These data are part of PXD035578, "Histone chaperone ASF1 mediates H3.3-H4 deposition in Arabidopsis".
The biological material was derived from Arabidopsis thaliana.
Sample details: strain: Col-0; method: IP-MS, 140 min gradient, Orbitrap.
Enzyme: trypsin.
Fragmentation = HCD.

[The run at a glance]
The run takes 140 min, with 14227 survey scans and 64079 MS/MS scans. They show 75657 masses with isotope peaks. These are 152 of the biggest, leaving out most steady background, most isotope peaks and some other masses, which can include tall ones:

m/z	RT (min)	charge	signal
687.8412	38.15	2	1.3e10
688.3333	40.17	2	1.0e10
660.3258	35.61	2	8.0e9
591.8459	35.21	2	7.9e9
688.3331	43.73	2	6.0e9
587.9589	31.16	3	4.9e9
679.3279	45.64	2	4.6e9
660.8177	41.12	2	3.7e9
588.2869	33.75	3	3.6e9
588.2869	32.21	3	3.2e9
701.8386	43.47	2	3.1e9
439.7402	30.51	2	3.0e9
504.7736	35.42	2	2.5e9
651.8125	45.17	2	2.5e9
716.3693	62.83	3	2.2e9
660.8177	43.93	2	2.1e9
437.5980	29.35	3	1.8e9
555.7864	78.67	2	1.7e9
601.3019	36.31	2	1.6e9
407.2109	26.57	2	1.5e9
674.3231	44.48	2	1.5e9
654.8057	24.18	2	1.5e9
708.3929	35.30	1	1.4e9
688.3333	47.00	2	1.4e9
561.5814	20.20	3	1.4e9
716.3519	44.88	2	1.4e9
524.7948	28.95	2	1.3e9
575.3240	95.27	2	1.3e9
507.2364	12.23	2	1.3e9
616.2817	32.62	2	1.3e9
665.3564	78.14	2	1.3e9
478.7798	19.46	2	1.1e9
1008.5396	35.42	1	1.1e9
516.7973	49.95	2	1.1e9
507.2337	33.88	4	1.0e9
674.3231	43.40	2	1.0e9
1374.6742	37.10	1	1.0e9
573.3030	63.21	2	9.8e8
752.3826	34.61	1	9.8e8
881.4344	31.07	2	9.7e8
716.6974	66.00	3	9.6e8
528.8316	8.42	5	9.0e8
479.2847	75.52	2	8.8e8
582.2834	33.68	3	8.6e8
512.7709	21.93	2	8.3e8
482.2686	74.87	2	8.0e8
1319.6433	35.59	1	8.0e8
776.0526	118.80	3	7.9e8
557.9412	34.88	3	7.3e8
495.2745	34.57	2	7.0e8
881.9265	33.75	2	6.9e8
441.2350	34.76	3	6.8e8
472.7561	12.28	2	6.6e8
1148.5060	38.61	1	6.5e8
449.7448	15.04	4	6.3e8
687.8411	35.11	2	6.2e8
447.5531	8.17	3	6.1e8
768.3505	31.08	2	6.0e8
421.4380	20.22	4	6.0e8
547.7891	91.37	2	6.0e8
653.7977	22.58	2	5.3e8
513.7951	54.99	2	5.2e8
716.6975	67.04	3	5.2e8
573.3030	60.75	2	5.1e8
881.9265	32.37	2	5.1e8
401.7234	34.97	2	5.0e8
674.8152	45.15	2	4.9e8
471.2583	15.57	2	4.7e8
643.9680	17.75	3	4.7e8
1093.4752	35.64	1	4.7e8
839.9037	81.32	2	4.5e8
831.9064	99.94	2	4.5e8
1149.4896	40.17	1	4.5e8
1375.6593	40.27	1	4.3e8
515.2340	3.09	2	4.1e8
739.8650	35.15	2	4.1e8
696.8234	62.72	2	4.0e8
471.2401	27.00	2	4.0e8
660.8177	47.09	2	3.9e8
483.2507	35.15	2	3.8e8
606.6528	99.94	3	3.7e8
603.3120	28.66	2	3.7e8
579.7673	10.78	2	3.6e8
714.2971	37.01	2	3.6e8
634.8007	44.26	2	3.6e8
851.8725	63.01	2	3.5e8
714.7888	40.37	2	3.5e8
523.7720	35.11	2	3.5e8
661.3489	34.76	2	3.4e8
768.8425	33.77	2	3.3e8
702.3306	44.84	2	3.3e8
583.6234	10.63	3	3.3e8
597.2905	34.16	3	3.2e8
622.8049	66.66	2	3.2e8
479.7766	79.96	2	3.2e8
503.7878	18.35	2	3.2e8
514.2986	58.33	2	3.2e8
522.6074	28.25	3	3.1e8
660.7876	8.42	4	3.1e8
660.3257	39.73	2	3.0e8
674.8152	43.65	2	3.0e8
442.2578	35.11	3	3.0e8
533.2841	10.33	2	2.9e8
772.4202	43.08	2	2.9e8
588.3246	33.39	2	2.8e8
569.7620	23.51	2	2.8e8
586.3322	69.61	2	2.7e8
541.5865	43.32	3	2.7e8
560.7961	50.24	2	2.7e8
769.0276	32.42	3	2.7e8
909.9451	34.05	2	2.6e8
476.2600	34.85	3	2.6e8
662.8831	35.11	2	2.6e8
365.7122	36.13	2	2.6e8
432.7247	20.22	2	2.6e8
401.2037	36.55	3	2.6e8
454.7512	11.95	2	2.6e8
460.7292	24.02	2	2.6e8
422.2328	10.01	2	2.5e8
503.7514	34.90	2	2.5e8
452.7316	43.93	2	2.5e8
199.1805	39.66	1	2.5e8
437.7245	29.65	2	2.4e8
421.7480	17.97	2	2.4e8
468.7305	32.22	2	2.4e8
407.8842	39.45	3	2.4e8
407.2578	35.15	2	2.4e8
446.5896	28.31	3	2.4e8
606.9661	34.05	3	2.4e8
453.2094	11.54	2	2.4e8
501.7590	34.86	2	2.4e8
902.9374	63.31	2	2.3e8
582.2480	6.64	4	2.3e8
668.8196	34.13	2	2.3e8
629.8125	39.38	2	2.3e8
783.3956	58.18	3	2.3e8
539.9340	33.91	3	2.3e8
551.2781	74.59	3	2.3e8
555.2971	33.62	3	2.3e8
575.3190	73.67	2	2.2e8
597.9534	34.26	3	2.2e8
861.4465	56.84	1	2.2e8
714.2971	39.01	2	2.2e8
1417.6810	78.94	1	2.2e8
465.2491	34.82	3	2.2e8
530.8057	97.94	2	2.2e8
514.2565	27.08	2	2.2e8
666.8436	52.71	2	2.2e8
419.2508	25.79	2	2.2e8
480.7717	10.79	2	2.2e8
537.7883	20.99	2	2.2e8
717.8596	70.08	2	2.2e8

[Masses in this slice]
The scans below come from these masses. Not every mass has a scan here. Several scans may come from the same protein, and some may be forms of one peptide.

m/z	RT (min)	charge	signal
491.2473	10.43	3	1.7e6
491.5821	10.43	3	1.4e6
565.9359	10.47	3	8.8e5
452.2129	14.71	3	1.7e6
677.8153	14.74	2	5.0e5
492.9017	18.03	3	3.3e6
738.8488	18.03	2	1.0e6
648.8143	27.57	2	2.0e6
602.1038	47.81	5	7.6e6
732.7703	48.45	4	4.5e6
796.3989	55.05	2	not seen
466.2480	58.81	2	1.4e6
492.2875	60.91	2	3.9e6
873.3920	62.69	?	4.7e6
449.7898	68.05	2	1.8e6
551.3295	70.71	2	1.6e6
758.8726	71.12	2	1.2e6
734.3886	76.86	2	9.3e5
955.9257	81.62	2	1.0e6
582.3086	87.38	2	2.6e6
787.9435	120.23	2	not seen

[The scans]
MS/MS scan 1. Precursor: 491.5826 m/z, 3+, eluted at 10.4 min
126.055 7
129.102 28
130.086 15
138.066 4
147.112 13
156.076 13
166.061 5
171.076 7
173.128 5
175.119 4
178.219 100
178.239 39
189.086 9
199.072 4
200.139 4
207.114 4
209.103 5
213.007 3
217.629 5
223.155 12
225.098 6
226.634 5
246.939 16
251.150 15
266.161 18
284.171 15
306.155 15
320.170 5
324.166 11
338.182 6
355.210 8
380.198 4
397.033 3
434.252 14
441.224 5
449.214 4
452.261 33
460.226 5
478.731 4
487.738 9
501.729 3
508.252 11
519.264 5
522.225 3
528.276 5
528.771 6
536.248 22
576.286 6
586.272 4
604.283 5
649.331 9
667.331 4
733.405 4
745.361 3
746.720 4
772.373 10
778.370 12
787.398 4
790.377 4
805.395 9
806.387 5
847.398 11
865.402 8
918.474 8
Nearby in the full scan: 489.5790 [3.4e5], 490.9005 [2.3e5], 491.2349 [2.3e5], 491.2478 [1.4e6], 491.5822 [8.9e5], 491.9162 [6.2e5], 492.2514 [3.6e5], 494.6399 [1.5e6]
ID: ESSLHLESHPAHK as its M+1 isotope [99%]
What each peak is: 452.261 -> y4, 129.102 -> y1-H2O, 536.248 -> b5-H2O, 266.161 -> y2-H2O, 306.155 -> internal HPA, 130.086 -> y1-NH3, 284.171 -> y2, 434.252 -> y4-H2O, 147.112 -> y1, 778.370 -> b7-H2O, 189.086 -> a2, 805.395 -> y7, 649.331 -> b6-H2O, 865.402 -> b8-H2O, 918.474 -> y8, 355.210 -> y3, 338.182 -> y3-NH3, 226.634 -> y4++, 528.276 -> y9++, 519.264 -> y9-H2O++, 199.072 -> b2-H2O, 787.398 -> y7-H2O, 667.331 -> b6, 501.729 -> b9-H2O++

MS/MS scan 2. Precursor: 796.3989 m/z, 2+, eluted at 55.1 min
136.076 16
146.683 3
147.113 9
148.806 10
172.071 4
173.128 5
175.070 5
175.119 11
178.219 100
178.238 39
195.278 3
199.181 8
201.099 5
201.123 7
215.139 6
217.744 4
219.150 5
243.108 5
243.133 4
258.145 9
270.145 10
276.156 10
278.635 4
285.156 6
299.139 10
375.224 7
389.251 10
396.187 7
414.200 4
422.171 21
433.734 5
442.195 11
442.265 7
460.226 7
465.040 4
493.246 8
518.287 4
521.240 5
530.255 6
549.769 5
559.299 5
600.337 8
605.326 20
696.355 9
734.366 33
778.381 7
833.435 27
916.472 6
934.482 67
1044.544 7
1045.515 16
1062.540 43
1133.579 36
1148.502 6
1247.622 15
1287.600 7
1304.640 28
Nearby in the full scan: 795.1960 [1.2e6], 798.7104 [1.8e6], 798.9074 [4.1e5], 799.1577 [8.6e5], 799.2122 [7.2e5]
ID: SSLGNAQTVESETLR [99%]
What each peak is: 934.482 -> y8, 1062.540 -> y9, 1133.579 -> y10, 734.366 -> y6, 1304.640 -> y12, 833.435 -> y7, 605.326 -> y5, 1045.515 -> y9-NH3, 1247.622 -> y11, 442.195 -> b5-NH3, 175.119 -> y1, 270.145 -> b3-H2O, 389.251 -> y3, 258.145 -> internal SLG, 201.123 -> internal SL, 215.139 -> internal TL, 916.472 -> y8-H2O, 285.156 -> internal LGN, 530.255 -> b6, 243.108 -> internal GNA, 173.128 -> internal SL-CO, 175.070 -> b2, 518.287 -> y4, 172.071 -> internal GN

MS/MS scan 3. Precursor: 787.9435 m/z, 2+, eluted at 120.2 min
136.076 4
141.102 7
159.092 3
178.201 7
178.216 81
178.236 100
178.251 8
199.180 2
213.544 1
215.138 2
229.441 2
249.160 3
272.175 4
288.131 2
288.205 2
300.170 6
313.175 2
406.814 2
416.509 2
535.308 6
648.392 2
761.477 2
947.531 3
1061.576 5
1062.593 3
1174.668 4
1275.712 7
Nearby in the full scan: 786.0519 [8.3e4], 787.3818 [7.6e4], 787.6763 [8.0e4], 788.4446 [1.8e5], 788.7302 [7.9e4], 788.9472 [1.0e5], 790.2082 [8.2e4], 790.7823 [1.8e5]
ID: IWTLNGELISTLSK [99%]
What each peak is: 1275.712 -> y12, 535.308 -> y5, 300.170 -> b2, 1061.576 -> y10, 272.175 -> a2, 1174.668 -> y11, 159.092 -> Imm-W, 947.531 -> y9, 648.392 -> y6, 761.477 -> y7

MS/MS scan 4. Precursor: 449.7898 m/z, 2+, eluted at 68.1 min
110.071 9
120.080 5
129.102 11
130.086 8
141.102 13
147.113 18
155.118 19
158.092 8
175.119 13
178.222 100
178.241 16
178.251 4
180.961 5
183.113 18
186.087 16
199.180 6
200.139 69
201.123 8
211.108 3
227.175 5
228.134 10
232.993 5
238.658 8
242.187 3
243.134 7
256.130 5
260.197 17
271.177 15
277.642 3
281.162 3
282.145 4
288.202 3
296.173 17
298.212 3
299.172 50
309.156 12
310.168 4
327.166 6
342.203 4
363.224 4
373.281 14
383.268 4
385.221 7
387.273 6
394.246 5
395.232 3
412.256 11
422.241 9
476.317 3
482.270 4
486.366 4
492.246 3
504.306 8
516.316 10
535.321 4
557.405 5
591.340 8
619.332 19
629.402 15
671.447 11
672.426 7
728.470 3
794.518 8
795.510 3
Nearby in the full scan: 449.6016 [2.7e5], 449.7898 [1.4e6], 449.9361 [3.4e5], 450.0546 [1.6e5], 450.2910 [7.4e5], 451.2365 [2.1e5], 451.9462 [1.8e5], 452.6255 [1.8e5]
ID: NINALILK [99%]
What each peak is: 200.139 -> a2, 299.172 -> internal INA, 147.113 -> y1, 260.197 -> y2, 373.281 -> y3, 129.102 -> y1-H2O, 412.256 -> internal INAL, 671.447 -> y6, 228.134 -> b2, 130.086 -> y1-NH3, 557.405 -> y5, 486.366 -> y4, 242.187 -> y2-H2O, 298.212 -> internal ALI, 211.108 -> b2-NH3
Further peaks fit a co-eluting peptide: DLRPHVLEVLR [z=3] - 175.119 -> y1, 288.202 -> y2, 385.221 -> b3, 387.273 -> y3, 482.270 -> b4, 516.316 -> y4, 619.332 -> b5, 629.402 -> y5, 728.470 -> y6

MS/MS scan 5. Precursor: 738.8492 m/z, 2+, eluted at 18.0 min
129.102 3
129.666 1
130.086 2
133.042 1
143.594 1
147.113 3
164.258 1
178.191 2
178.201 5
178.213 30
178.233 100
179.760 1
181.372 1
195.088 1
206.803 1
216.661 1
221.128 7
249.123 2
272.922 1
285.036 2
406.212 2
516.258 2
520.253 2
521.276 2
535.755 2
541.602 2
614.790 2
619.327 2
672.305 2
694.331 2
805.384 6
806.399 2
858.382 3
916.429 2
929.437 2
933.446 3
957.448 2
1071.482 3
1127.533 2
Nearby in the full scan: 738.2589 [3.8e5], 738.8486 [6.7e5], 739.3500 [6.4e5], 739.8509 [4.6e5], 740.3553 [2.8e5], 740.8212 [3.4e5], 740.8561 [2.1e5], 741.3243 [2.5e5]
ID: TFTGHQGEVNC[Carbamidomethyl]VK [99%]
What each peak is: 221.128 -> a2, 805.384 -> y7, 129.102 -> y1-H2O, 147.113 -> y1, 933.446 -> y8, 1071.482 -> b10, 858.382 -> b8, 249.123 -> b2, 520.253 -> y4, 619.327 -> y5, 130.086 -> y1-NH3, 672.305 -> b6, 535.755 -> y9++, 957.448 -> b9, 614.790 -> y11++, 406.212 -> y3, 1127.533 -> y10, 916.429 -> y8-NH3, 133.042 -> Imm-C(cam)

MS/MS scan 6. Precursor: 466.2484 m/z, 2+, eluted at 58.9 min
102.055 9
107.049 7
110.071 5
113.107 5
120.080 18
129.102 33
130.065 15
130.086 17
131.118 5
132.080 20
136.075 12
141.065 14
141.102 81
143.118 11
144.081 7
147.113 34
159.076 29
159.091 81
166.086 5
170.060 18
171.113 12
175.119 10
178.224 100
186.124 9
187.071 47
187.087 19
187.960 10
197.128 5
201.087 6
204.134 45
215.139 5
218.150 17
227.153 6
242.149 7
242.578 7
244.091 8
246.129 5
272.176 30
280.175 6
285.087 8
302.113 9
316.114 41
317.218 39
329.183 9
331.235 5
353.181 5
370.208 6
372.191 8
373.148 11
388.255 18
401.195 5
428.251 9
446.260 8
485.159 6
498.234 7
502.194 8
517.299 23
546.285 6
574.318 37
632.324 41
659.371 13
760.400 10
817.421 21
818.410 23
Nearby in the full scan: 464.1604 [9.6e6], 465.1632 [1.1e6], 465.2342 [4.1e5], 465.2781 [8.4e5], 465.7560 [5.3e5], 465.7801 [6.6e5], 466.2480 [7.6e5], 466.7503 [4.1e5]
ID: LWDAELGK [99%]
What each peak is: 159.091 -> Imm-W, 204.134 -> y2, 316.114 -> internal DAE, 632.324 -> y6, 317.218 -> y3, 147.113 -> y1, 129.102 -> y1-H2O, 272.176 -> a2, 517.299 -> y5, 818.410 -> y7, 130.086 -> y1-NH3, 373.148 -> internal WDA, 102.055 -> Imm-E, 186.124 -> y2-H2O, 428.251 -> y4-H2O, 446.260 -> y4, 502.194 -> internal WDAE, 401.195 -> y7-NH3++

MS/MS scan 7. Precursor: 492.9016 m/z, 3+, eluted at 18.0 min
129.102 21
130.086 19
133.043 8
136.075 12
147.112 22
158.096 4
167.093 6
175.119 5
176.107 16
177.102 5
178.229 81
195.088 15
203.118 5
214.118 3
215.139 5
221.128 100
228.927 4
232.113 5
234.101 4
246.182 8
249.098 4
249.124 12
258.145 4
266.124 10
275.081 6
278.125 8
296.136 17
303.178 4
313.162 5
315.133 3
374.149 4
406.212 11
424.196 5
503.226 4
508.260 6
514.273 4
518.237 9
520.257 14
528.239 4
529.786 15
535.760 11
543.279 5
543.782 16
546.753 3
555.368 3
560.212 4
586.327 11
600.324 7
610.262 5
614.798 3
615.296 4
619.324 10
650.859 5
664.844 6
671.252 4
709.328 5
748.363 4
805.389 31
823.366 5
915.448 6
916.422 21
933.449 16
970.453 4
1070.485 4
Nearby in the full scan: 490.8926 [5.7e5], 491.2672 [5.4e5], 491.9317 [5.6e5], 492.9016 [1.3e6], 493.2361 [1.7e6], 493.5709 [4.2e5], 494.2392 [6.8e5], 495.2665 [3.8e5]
Same neutral mass as scan 5, in a different charge state and at about the same time. Shared peaks include that scan's y1, y3, y4, y5, y7, y8, y9++ and y11++.
ID: TFTGHQGEVNC[Carbamidomethyl]VK [99%]
What each peak is: 221.128 -> a2, 805.389 -> y7, 147.112 -> y1, 129.102 -> y1-H2O, 916.422 -> y8-NH3, 130.086 -> y1-NH3, 296.136 -> internal TGH, 933.449 -> y8, 195.088 -> internal GH, 520.257 -> y4, 249.124 -> b2, 406.212 -> y3, 535.760 -> y9++, 266.124 -> internal HQ, 619.324 -> y5, 246.182 -> y2, 278.125 -> internal TGH-H2O, 133.043 -> Imm-C(cam), 915.448 -> y8-H2O, 275.081 -> internal NC[Carbamidomethyl], 167.093 -> internal GH-CO, 424.196 -> internal TGHQ, 503.226 -> y4-NH3, 748.363 -> y6, 615.296 -> y11++ M+1, 374.149 -> internal VNC[Carbamidomethyl], 315.133 -> internal QGE, 614.798 -> y11++, 214.118 -> internal VN

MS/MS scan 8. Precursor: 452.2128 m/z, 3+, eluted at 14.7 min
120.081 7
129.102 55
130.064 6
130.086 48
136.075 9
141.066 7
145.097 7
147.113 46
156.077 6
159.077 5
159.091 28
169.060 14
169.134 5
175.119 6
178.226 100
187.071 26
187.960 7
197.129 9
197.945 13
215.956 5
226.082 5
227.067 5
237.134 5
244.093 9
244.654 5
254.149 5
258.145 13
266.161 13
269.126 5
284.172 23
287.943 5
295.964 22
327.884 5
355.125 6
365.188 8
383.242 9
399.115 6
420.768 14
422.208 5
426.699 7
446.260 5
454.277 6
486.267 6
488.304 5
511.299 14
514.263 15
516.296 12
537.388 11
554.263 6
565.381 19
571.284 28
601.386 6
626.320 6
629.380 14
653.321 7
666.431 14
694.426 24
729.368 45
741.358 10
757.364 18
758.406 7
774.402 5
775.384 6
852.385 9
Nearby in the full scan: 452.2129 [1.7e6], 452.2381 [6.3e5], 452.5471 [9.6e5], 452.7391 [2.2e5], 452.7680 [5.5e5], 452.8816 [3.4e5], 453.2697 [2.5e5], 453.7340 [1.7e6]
ID: EGGELQDDGAVHK [99%]
What each peak is: 129.102 -> y1-H2O, 130.086 -> y1-NH3, 147.113 -> y1, 187.071 -> b2, 284.172 -> y2, 511.299 -> y5, 169.060 -> b2-H2O, 266.161 -> y2-H2O, 741.358 -> y7, 244.093 -> b3, 383.242 -> y3, 852.385 -> y8-NH3, 426.699 -> y8-NH3++, 454.277 -> y4, 355.125 -> b4-H2O, 626.320 -> y6, 226.082 -> b3-H2O, 159.077 -> a2

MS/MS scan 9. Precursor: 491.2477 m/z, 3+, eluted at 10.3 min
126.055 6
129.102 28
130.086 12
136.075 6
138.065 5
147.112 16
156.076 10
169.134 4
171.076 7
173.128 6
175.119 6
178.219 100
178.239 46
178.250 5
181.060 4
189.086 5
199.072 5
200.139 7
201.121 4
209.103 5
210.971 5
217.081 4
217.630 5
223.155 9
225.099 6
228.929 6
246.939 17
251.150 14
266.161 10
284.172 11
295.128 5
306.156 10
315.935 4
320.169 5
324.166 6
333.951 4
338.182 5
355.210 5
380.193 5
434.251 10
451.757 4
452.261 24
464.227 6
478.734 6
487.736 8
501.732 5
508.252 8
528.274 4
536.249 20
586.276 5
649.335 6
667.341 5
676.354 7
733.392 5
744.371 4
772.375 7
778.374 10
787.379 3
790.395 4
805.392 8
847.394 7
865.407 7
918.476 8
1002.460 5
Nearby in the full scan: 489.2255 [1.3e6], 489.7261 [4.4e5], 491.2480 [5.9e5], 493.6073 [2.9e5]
ID: ESSLHLESHPAHK [99%]
What each peak is: 129.102 -> y1-H2O, 452.261 -> y4, 536.249 -> b5-H2O, 147.112 -> y1, 130.086 -> y1-NH3, 284.172 -> y2, 778.374 -> b7-H2O, 434.251 -> y4-H2O, 306.156 -> internal HPA, 266.161 -> y2-H2O, 918.476 -> y8, 805.392 -> y7, 865.407 -> b8-H2O, 676.354 -> y6, 649.335 -> b6-H2O, 199.072 -> b2-H2O, 189.086 -> a2, 380.193 -> internal HLE, 501.732 -> b9-H2O++, 338.182 -> y3-NH3, 667.341 -> b6, 355.210 -> y3, 1002.460 -> b9-H2O, 528.274 -> y9++, 217.081 -> b2, 787.379 -> y7-H2O

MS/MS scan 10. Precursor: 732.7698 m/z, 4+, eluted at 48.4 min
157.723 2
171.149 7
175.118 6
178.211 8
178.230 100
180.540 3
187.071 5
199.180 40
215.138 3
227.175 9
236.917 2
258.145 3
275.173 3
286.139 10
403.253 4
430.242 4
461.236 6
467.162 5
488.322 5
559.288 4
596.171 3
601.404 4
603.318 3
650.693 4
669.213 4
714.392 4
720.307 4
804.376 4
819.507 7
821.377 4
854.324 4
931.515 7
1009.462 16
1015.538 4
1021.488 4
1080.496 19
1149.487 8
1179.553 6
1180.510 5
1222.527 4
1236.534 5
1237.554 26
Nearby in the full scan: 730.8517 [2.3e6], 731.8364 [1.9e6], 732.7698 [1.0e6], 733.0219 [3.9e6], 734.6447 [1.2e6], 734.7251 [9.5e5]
ID: no peptide assigned

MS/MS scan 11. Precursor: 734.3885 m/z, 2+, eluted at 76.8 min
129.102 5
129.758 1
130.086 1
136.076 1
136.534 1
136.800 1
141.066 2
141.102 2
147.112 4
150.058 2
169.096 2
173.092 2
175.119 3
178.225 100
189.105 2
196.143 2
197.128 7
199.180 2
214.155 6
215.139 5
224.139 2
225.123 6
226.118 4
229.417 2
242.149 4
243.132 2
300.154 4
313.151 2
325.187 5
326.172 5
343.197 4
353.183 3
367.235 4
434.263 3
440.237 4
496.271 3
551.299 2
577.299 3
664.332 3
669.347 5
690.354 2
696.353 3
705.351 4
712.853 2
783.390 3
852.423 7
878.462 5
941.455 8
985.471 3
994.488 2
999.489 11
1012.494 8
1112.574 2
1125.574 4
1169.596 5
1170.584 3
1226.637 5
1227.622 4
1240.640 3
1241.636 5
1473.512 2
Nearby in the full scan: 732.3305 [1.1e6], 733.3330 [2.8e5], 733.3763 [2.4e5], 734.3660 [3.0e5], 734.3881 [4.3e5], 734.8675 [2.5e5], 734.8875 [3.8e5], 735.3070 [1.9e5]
ID: QLTLASASFDSTVK [99%]
What each peak is: 1012.494 -> y10, 941.455 -> y9, 214.155 -> a2, 225.123 -> b2-NH3, 325.187 -> b3-H2O, 1226.637 -> y12, 326.172 -> b3-NH3, 129.102 -> y1-H2O, 1125.574 -> y11, 147.112 -> y1, 242.149 -> b2, 343.197 -> b3, 434.263 -> y4, 783.390 -> y7, 696.353 -> y6, 224.139 -> b2-H2O, 994.488 -> y10-H2O, 130.086 -> y1-NH3

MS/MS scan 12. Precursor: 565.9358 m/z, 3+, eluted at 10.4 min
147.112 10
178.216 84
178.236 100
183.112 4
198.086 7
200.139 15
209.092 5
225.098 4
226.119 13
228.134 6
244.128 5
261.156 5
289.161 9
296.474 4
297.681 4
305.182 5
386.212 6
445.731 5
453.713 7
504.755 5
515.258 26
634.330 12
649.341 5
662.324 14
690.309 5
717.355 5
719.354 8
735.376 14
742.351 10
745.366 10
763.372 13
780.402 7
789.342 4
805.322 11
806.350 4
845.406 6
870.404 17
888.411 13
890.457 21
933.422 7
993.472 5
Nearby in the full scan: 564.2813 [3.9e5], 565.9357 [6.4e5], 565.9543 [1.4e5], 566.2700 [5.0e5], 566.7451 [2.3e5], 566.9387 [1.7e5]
ID: RATGEFTKDENDANK [99%]
What each peak is: 515.258 -> b5, 735.376 -> a7, 662.324 -> b6, 763.372 -> b7, 634.330 -> a6, 805.322 -> y7, 147.112 -> y1, 745.366 -> b7-H2O, 933.422 -> y8, 386.212 -> b4, 244.128 -> y2-NH3, 261.156 -> y2, 690.309 -> y6

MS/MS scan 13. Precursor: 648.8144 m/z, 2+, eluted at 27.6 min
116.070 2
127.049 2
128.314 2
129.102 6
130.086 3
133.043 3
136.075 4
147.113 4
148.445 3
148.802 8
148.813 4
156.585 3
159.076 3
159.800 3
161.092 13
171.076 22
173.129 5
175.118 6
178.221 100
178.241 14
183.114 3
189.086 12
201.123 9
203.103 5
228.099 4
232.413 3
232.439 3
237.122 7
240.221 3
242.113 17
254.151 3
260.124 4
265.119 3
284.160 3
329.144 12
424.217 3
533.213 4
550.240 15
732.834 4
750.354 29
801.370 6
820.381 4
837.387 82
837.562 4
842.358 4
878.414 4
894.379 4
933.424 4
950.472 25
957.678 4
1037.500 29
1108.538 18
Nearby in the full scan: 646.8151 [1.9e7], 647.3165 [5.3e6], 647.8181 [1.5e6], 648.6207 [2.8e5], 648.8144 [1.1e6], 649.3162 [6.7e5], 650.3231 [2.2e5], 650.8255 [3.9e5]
ID: TSASLSTVC[Carbamidomethyl]SQR [99%]
What each peak is: 837.387 -> y7, 750.354 -> y6, 1037.500 -> y9, 950.472 -> y8, 171.076 -> b2-H2O, 1108.538 -> y10, 242.113 -> b3-H2O, 550.240 -> y4, 161.092 -> a2, 329.144 -> b4-H2O, 189.086 -> b2, 201.123 -> internal SL, 175.118 -> y1, 173.129 -> internal SL-CO, 260.124 -> b3, 533.213 -> y4-NH3, 159.076 -> internal SA, 183.114 -> internal SL-H2O, 133.043 -> Imm-C(cam)

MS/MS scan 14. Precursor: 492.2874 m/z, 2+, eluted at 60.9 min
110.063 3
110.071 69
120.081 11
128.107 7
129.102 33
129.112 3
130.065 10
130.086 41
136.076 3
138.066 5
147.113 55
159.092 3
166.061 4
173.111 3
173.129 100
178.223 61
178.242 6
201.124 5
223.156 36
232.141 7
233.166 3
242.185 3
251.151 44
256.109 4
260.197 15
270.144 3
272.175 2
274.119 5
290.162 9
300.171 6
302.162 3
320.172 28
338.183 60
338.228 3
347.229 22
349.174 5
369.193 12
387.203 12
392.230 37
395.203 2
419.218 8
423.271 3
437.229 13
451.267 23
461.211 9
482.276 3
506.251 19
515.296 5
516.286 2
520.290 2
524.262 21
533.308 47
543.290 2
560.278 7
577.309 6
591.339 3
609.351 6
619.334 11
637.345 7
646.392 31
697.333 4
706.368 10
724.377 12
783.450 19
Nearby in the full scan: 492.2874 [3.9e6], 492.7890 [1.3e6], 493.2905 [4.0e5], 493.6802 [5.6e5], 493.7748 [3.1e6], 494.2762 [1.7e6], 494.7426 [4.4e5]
ID: SIHIWSIK [99%]
What each peak is: 173.129 -> a2, 110.071 -> Imm-H, 338.183 -> b3, 147.113 -> y1, 533.308 -> y4, 251.151 -> internal IH, 130.086 -> y1-NH3, 392.230 -> y6++, 223.156 -> internal IH-CO, 129.102 -> y1-H2O, 646.392 -> y5, 320.172 -> b3-H2O, 451.267 -> b4, 347.229 -> y3, 524.262 -> internal HIWS, 783.450 -> y6, 260.197 -> y2, 437.229 -> internal HIW, 369.193 -> internal IWS-H2O, 387.203 -> internal IWS, 724.377 -> b6, 619.334 -> b5-H2O, 706.368 -> b6-H2O, 637.345 -> b5, 609.351 -> a5, 300.171 -> internal IW, 201.124 -> b2, 515.296 -> y4-H2O, 274.119 -> internal WS, 256.109 -> internal WS-H2O, 242.185 -> y2-H2O, 423.271 -> a4, 159.092 -> Imm-W, 516.286 -> y4-NH3, 272.175 -> internal IW-CO

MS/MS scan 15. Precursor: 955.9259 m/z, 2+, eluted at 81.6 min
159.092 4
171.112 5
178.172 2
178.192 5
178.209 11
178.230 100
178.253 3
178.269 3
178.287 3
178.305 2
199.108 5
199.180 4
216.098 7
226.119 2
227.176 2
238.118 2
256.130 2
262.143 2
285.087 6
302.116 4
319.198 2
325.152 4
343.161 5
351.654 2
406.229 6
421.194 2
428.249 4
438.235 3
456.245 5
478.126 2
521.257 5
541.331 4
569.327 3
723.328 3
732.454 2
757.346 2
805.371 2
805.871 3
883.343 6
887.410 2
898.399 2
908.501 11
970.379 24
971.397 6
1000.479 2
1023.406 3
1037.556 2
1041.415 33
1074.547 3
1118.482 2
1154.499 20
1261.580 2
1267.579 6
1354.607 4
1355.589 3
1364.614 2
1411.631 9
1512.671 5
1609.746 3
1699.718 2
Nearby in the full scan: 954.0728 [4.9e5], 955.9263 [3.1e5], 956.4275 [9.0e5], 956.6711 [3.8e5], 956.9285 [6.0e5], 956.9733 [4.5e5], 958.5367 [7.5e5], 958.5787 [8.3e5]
ID: WDPTGSLLASC[Carbamidomethyl]SDDSTAK [99%]
What each peak is: 1041.415 -> y10, 970.379 -> y9, 1154.499 -> y11, 1411.631 -> y14, 1267.579 -> y12, 406.229 -> y4, 883.343 -> y8, 456.245 -> internal PTGSL, 1512.671 -> y15, 521.257 -> y5, 343.161 -> internal PTGS, 1354.607 -> y13, 302.116 -> b2, 159.092 -> Imm-W, 569.327 -> internal PTGSLL, 723.328 -> y7, 1609.746 -> y16, 805.871 -> y16++ M+1, 1023.406 -> y10-H2O, 256.130 -> internal PTG, 319.198 -> y3, 805.371 -> y16++, 238.118 -> internal PTG-H2O, 478.126 -> internal C[Carbamidomethyl]SDD, 757.346 -> b7

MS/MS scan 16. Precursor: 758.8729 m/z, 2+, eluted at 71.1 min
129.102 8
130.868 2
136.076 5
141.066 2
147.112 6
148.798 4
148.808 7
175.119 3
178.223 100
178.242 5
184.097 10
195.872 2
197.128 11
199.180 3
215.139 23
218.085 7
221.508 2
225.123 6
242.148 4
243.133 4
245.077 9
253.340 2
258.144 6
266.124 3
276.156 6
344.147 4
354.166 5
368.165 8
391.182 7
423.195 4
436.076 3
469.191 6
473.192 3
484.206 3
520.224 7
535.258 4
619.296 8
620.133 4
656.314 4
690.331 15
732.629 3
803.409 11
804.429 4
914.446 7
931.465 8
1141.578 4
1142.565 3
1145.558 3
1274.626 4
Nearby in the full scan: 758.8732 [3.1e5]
ID: ELEDVQLAVEDEK [99%]
What each peak is: 215.139 -> a2, 690.331 -> y6, 803.409 -> y7, 931.465 -> y8, 129.102 -> y1-H2O, 619.296 -> y5, 520.224 -> y4, 914.446 -> y8-NH3, 391.182 -> y3, 147.112 -> y1, 258.144 -> y2-H2O, 225.123 -> b2-H2O, 276.156 -> y2, 469.191 -> b4-H2O, 354.166 -> b3-H2O, 243.133 -> b2, 344.147 -> internal EDV, 1274.626 -> y11, 1145.558 -> y10

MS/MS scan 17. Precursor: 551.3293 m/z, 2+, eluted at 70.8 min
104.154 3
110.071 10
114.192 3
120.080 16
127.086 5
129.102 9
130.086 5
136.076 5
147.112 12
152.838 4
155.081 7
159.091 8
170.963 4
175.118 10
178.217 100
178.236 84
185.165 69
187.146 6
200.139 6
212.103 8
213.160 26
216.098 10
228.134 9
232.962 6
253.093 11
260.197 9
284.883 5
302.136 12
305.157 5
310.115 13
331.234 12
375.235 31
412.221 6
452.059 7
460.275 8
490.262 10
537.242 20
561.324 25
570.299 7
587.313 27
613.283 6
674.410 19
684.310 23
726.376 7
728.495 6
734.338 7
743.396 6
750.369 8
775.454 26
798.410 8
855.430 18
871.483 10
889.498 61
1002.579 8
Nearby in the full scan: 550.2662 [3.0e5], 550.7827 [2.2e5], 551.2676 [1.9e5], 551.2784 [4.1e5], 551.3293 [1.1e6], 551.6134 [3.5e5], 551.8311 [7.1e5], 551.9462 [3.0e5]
ID: VLNTLTEALK [99%]
What each peak is: 185.165 -> a2, 889.498 -> y8, 775.454 -> y7, 213.160 -> b2, 561.324 -> y5, 674.410 -> y6, 331.234 -> y3, 302.136 -> internal TEA, 147.112 -> y1, 871.483 -> y8-H2O, 260.197 -> y2, 129.102 -> y1-H2O, 1002.579 -> y9, 460.275 -> y4, 130.086 -> y1-NH3
Further peaks fit a co-eluting peptide: DHGINFIGPNPDSIR [z=3] - 175.118 -> y1, 253.093 -> b2, 310.115 -> b3, 375.235 -> y3, 490.262 -> y4, 537.242 -> b5, 587.313 -> y5, 684.310 -> b6, 798.410 -> y7, 855.430 -> y8

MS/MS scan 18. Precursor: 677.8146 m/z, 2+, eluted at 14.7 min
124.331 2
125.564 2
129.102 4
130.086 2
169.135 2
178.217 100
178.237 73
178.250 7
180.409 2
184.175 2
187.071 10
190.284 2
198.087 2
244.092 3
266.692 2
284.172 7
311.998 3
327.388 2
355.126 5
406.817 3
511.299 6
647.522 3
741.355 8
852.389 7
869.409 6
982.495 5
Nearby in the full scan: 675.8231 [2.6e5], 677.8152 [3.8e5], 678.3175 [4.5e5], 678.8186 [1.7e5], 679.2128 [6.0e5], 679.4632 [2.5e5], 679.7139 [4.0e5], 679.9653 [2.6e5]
The same neutral mass as scan 8, at another charge and at about the same time. Recurring here: that scan's b2, b3, y2, y5 and y7.
ID: EGGELQDDGAVHK [99%]
What each peak is: 187.071 -> b2, 741.355 -> y7, 284.172 -> y2, 852.389 -> y8-NH3, 869.409 -> y8, 511.299 -> y5, 982.495 -> y9, 355.126 -> b4-H2O, 129.102 -> y1-H2O, 244.092 -> b3, 130.086 -> y1-NH3

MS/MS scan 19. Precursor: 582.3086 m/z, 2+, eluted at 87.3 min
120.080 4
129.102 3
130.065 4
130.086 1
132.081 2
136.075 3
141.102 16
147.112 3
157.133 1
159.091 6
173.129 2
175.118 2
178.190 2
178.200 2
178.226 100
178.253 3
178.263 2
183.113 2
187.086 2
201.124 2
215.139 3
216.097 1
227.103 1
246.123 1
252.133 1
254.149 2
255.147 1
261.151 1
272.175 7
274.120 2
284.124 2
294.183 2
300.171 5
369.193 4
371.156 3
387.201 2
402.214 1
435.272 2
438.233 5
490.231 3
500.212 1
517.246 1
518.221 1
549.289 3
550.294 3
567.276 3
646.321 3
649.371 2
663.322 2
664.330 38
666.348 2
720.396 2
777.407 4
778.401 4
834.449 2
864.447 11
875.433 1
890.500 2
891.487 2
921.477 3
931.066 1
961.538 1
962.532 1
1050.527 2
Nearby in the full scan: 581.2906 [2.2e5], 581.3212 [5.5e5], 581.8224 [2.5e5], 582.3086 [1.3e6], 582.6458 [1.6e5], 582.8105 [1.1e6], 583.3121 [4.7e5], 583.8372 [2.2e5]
ID: IWSIPEGSFK [99%]
What each peak is: 664.330 -> y6, 864.447 -> y8, 272.175 -> a2, 159.091 -> Imm-W, 438.233 -> y4, 300.171 -> b2, 369.193 -> b3-H2O, 777.407 -> y7, 120.080 -> Imm-F, 646.321 -> y6-H2O, 371.156 -> internal PEGS, 129.102 -> y1-H2O, 147.112 -> y1, 567.276 -> y5, 1050.527 -> y9, 294.183 -> y2, 284.124 -> internal PEG, 387.201 -> b3, 517.246 -> y9-NH3++, 518.221 -> internal PEGSF, 130.086 -> y1-NH3

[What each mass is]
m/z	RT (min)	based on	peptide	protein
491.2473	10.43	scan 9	ESSLHLESHPAHK	CYCT1-5
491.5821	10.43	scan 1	ESSLHLESHPAHK as its M+1 isotope	CYCT1-5
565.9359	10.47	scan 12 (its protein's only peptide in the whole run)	RATGEFTKDENDANK	At4g31480 (or a close relative) (rests on one peptide)
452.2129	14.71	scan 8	EGGELQDDGAVHK	CYCT1-5
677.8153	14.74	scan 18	EGGELQDDGAVHK	CYCT1-5
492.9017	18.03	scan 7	TFTGHQGEVNC[Carbamidomethyl]VK	HOS15
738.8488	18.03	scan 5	TFTGHQGEVNC[Carbamidomethyl]VK	HOS15
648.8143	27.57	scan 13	TSASLSTVC[Carbamidomethyl]SQR	BIM3
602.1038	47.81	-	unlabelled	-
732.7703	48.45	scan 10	unlabelled	-
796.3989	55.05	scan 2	SSLGNAQTVESETLR	Uncharacterized protein (A0A178UZF5)
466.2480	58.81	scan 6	LWDAELGK	HOS15
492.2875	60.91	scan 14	SIHIWSIK	HOS15
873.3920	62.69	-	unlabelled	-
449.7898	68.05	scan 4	NINALILK	HOS15
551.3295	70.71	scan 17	VLNTLTEALK	BIM3
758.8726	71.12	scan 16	ELEDVQLAVEDEK	CYCT1-5
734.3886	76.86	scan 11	QLTLASASFDSTVK	HOS15
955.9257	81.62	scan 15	WDPTGSLLASC[Carbamidomethyl]SDDSTAK	HOS15
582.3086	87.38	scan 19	IWSIPEGSFK	HOS15
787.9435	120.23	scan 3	IWTLNGELISTLSK	HOS15

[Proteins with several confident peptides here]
- Scans 1, 8, 9, 16 and 18: 3 peptides of Cyclin-T1-5 (CYCT1-5, Q9FKE6). These scans cover residues 360-372, 397-409 and 464-476 of its 579 residues.
- Scans 3, 4, 5, 6, 7, 11, 14, 15 and 19: 8 peptides of WD40 repeat-containing protein HOS15 (HOS15, Q9FN19). These scans cover residues 291-300, 307-314, 350-363, 443-473, 511-532 and 564-571 of its 613 residues.
- Scans 13 and 17: 2 peptides of Transcription factor BIM3 (BIM3, Q9FMB6). These scans cover residues 211-232 of its 298 residues.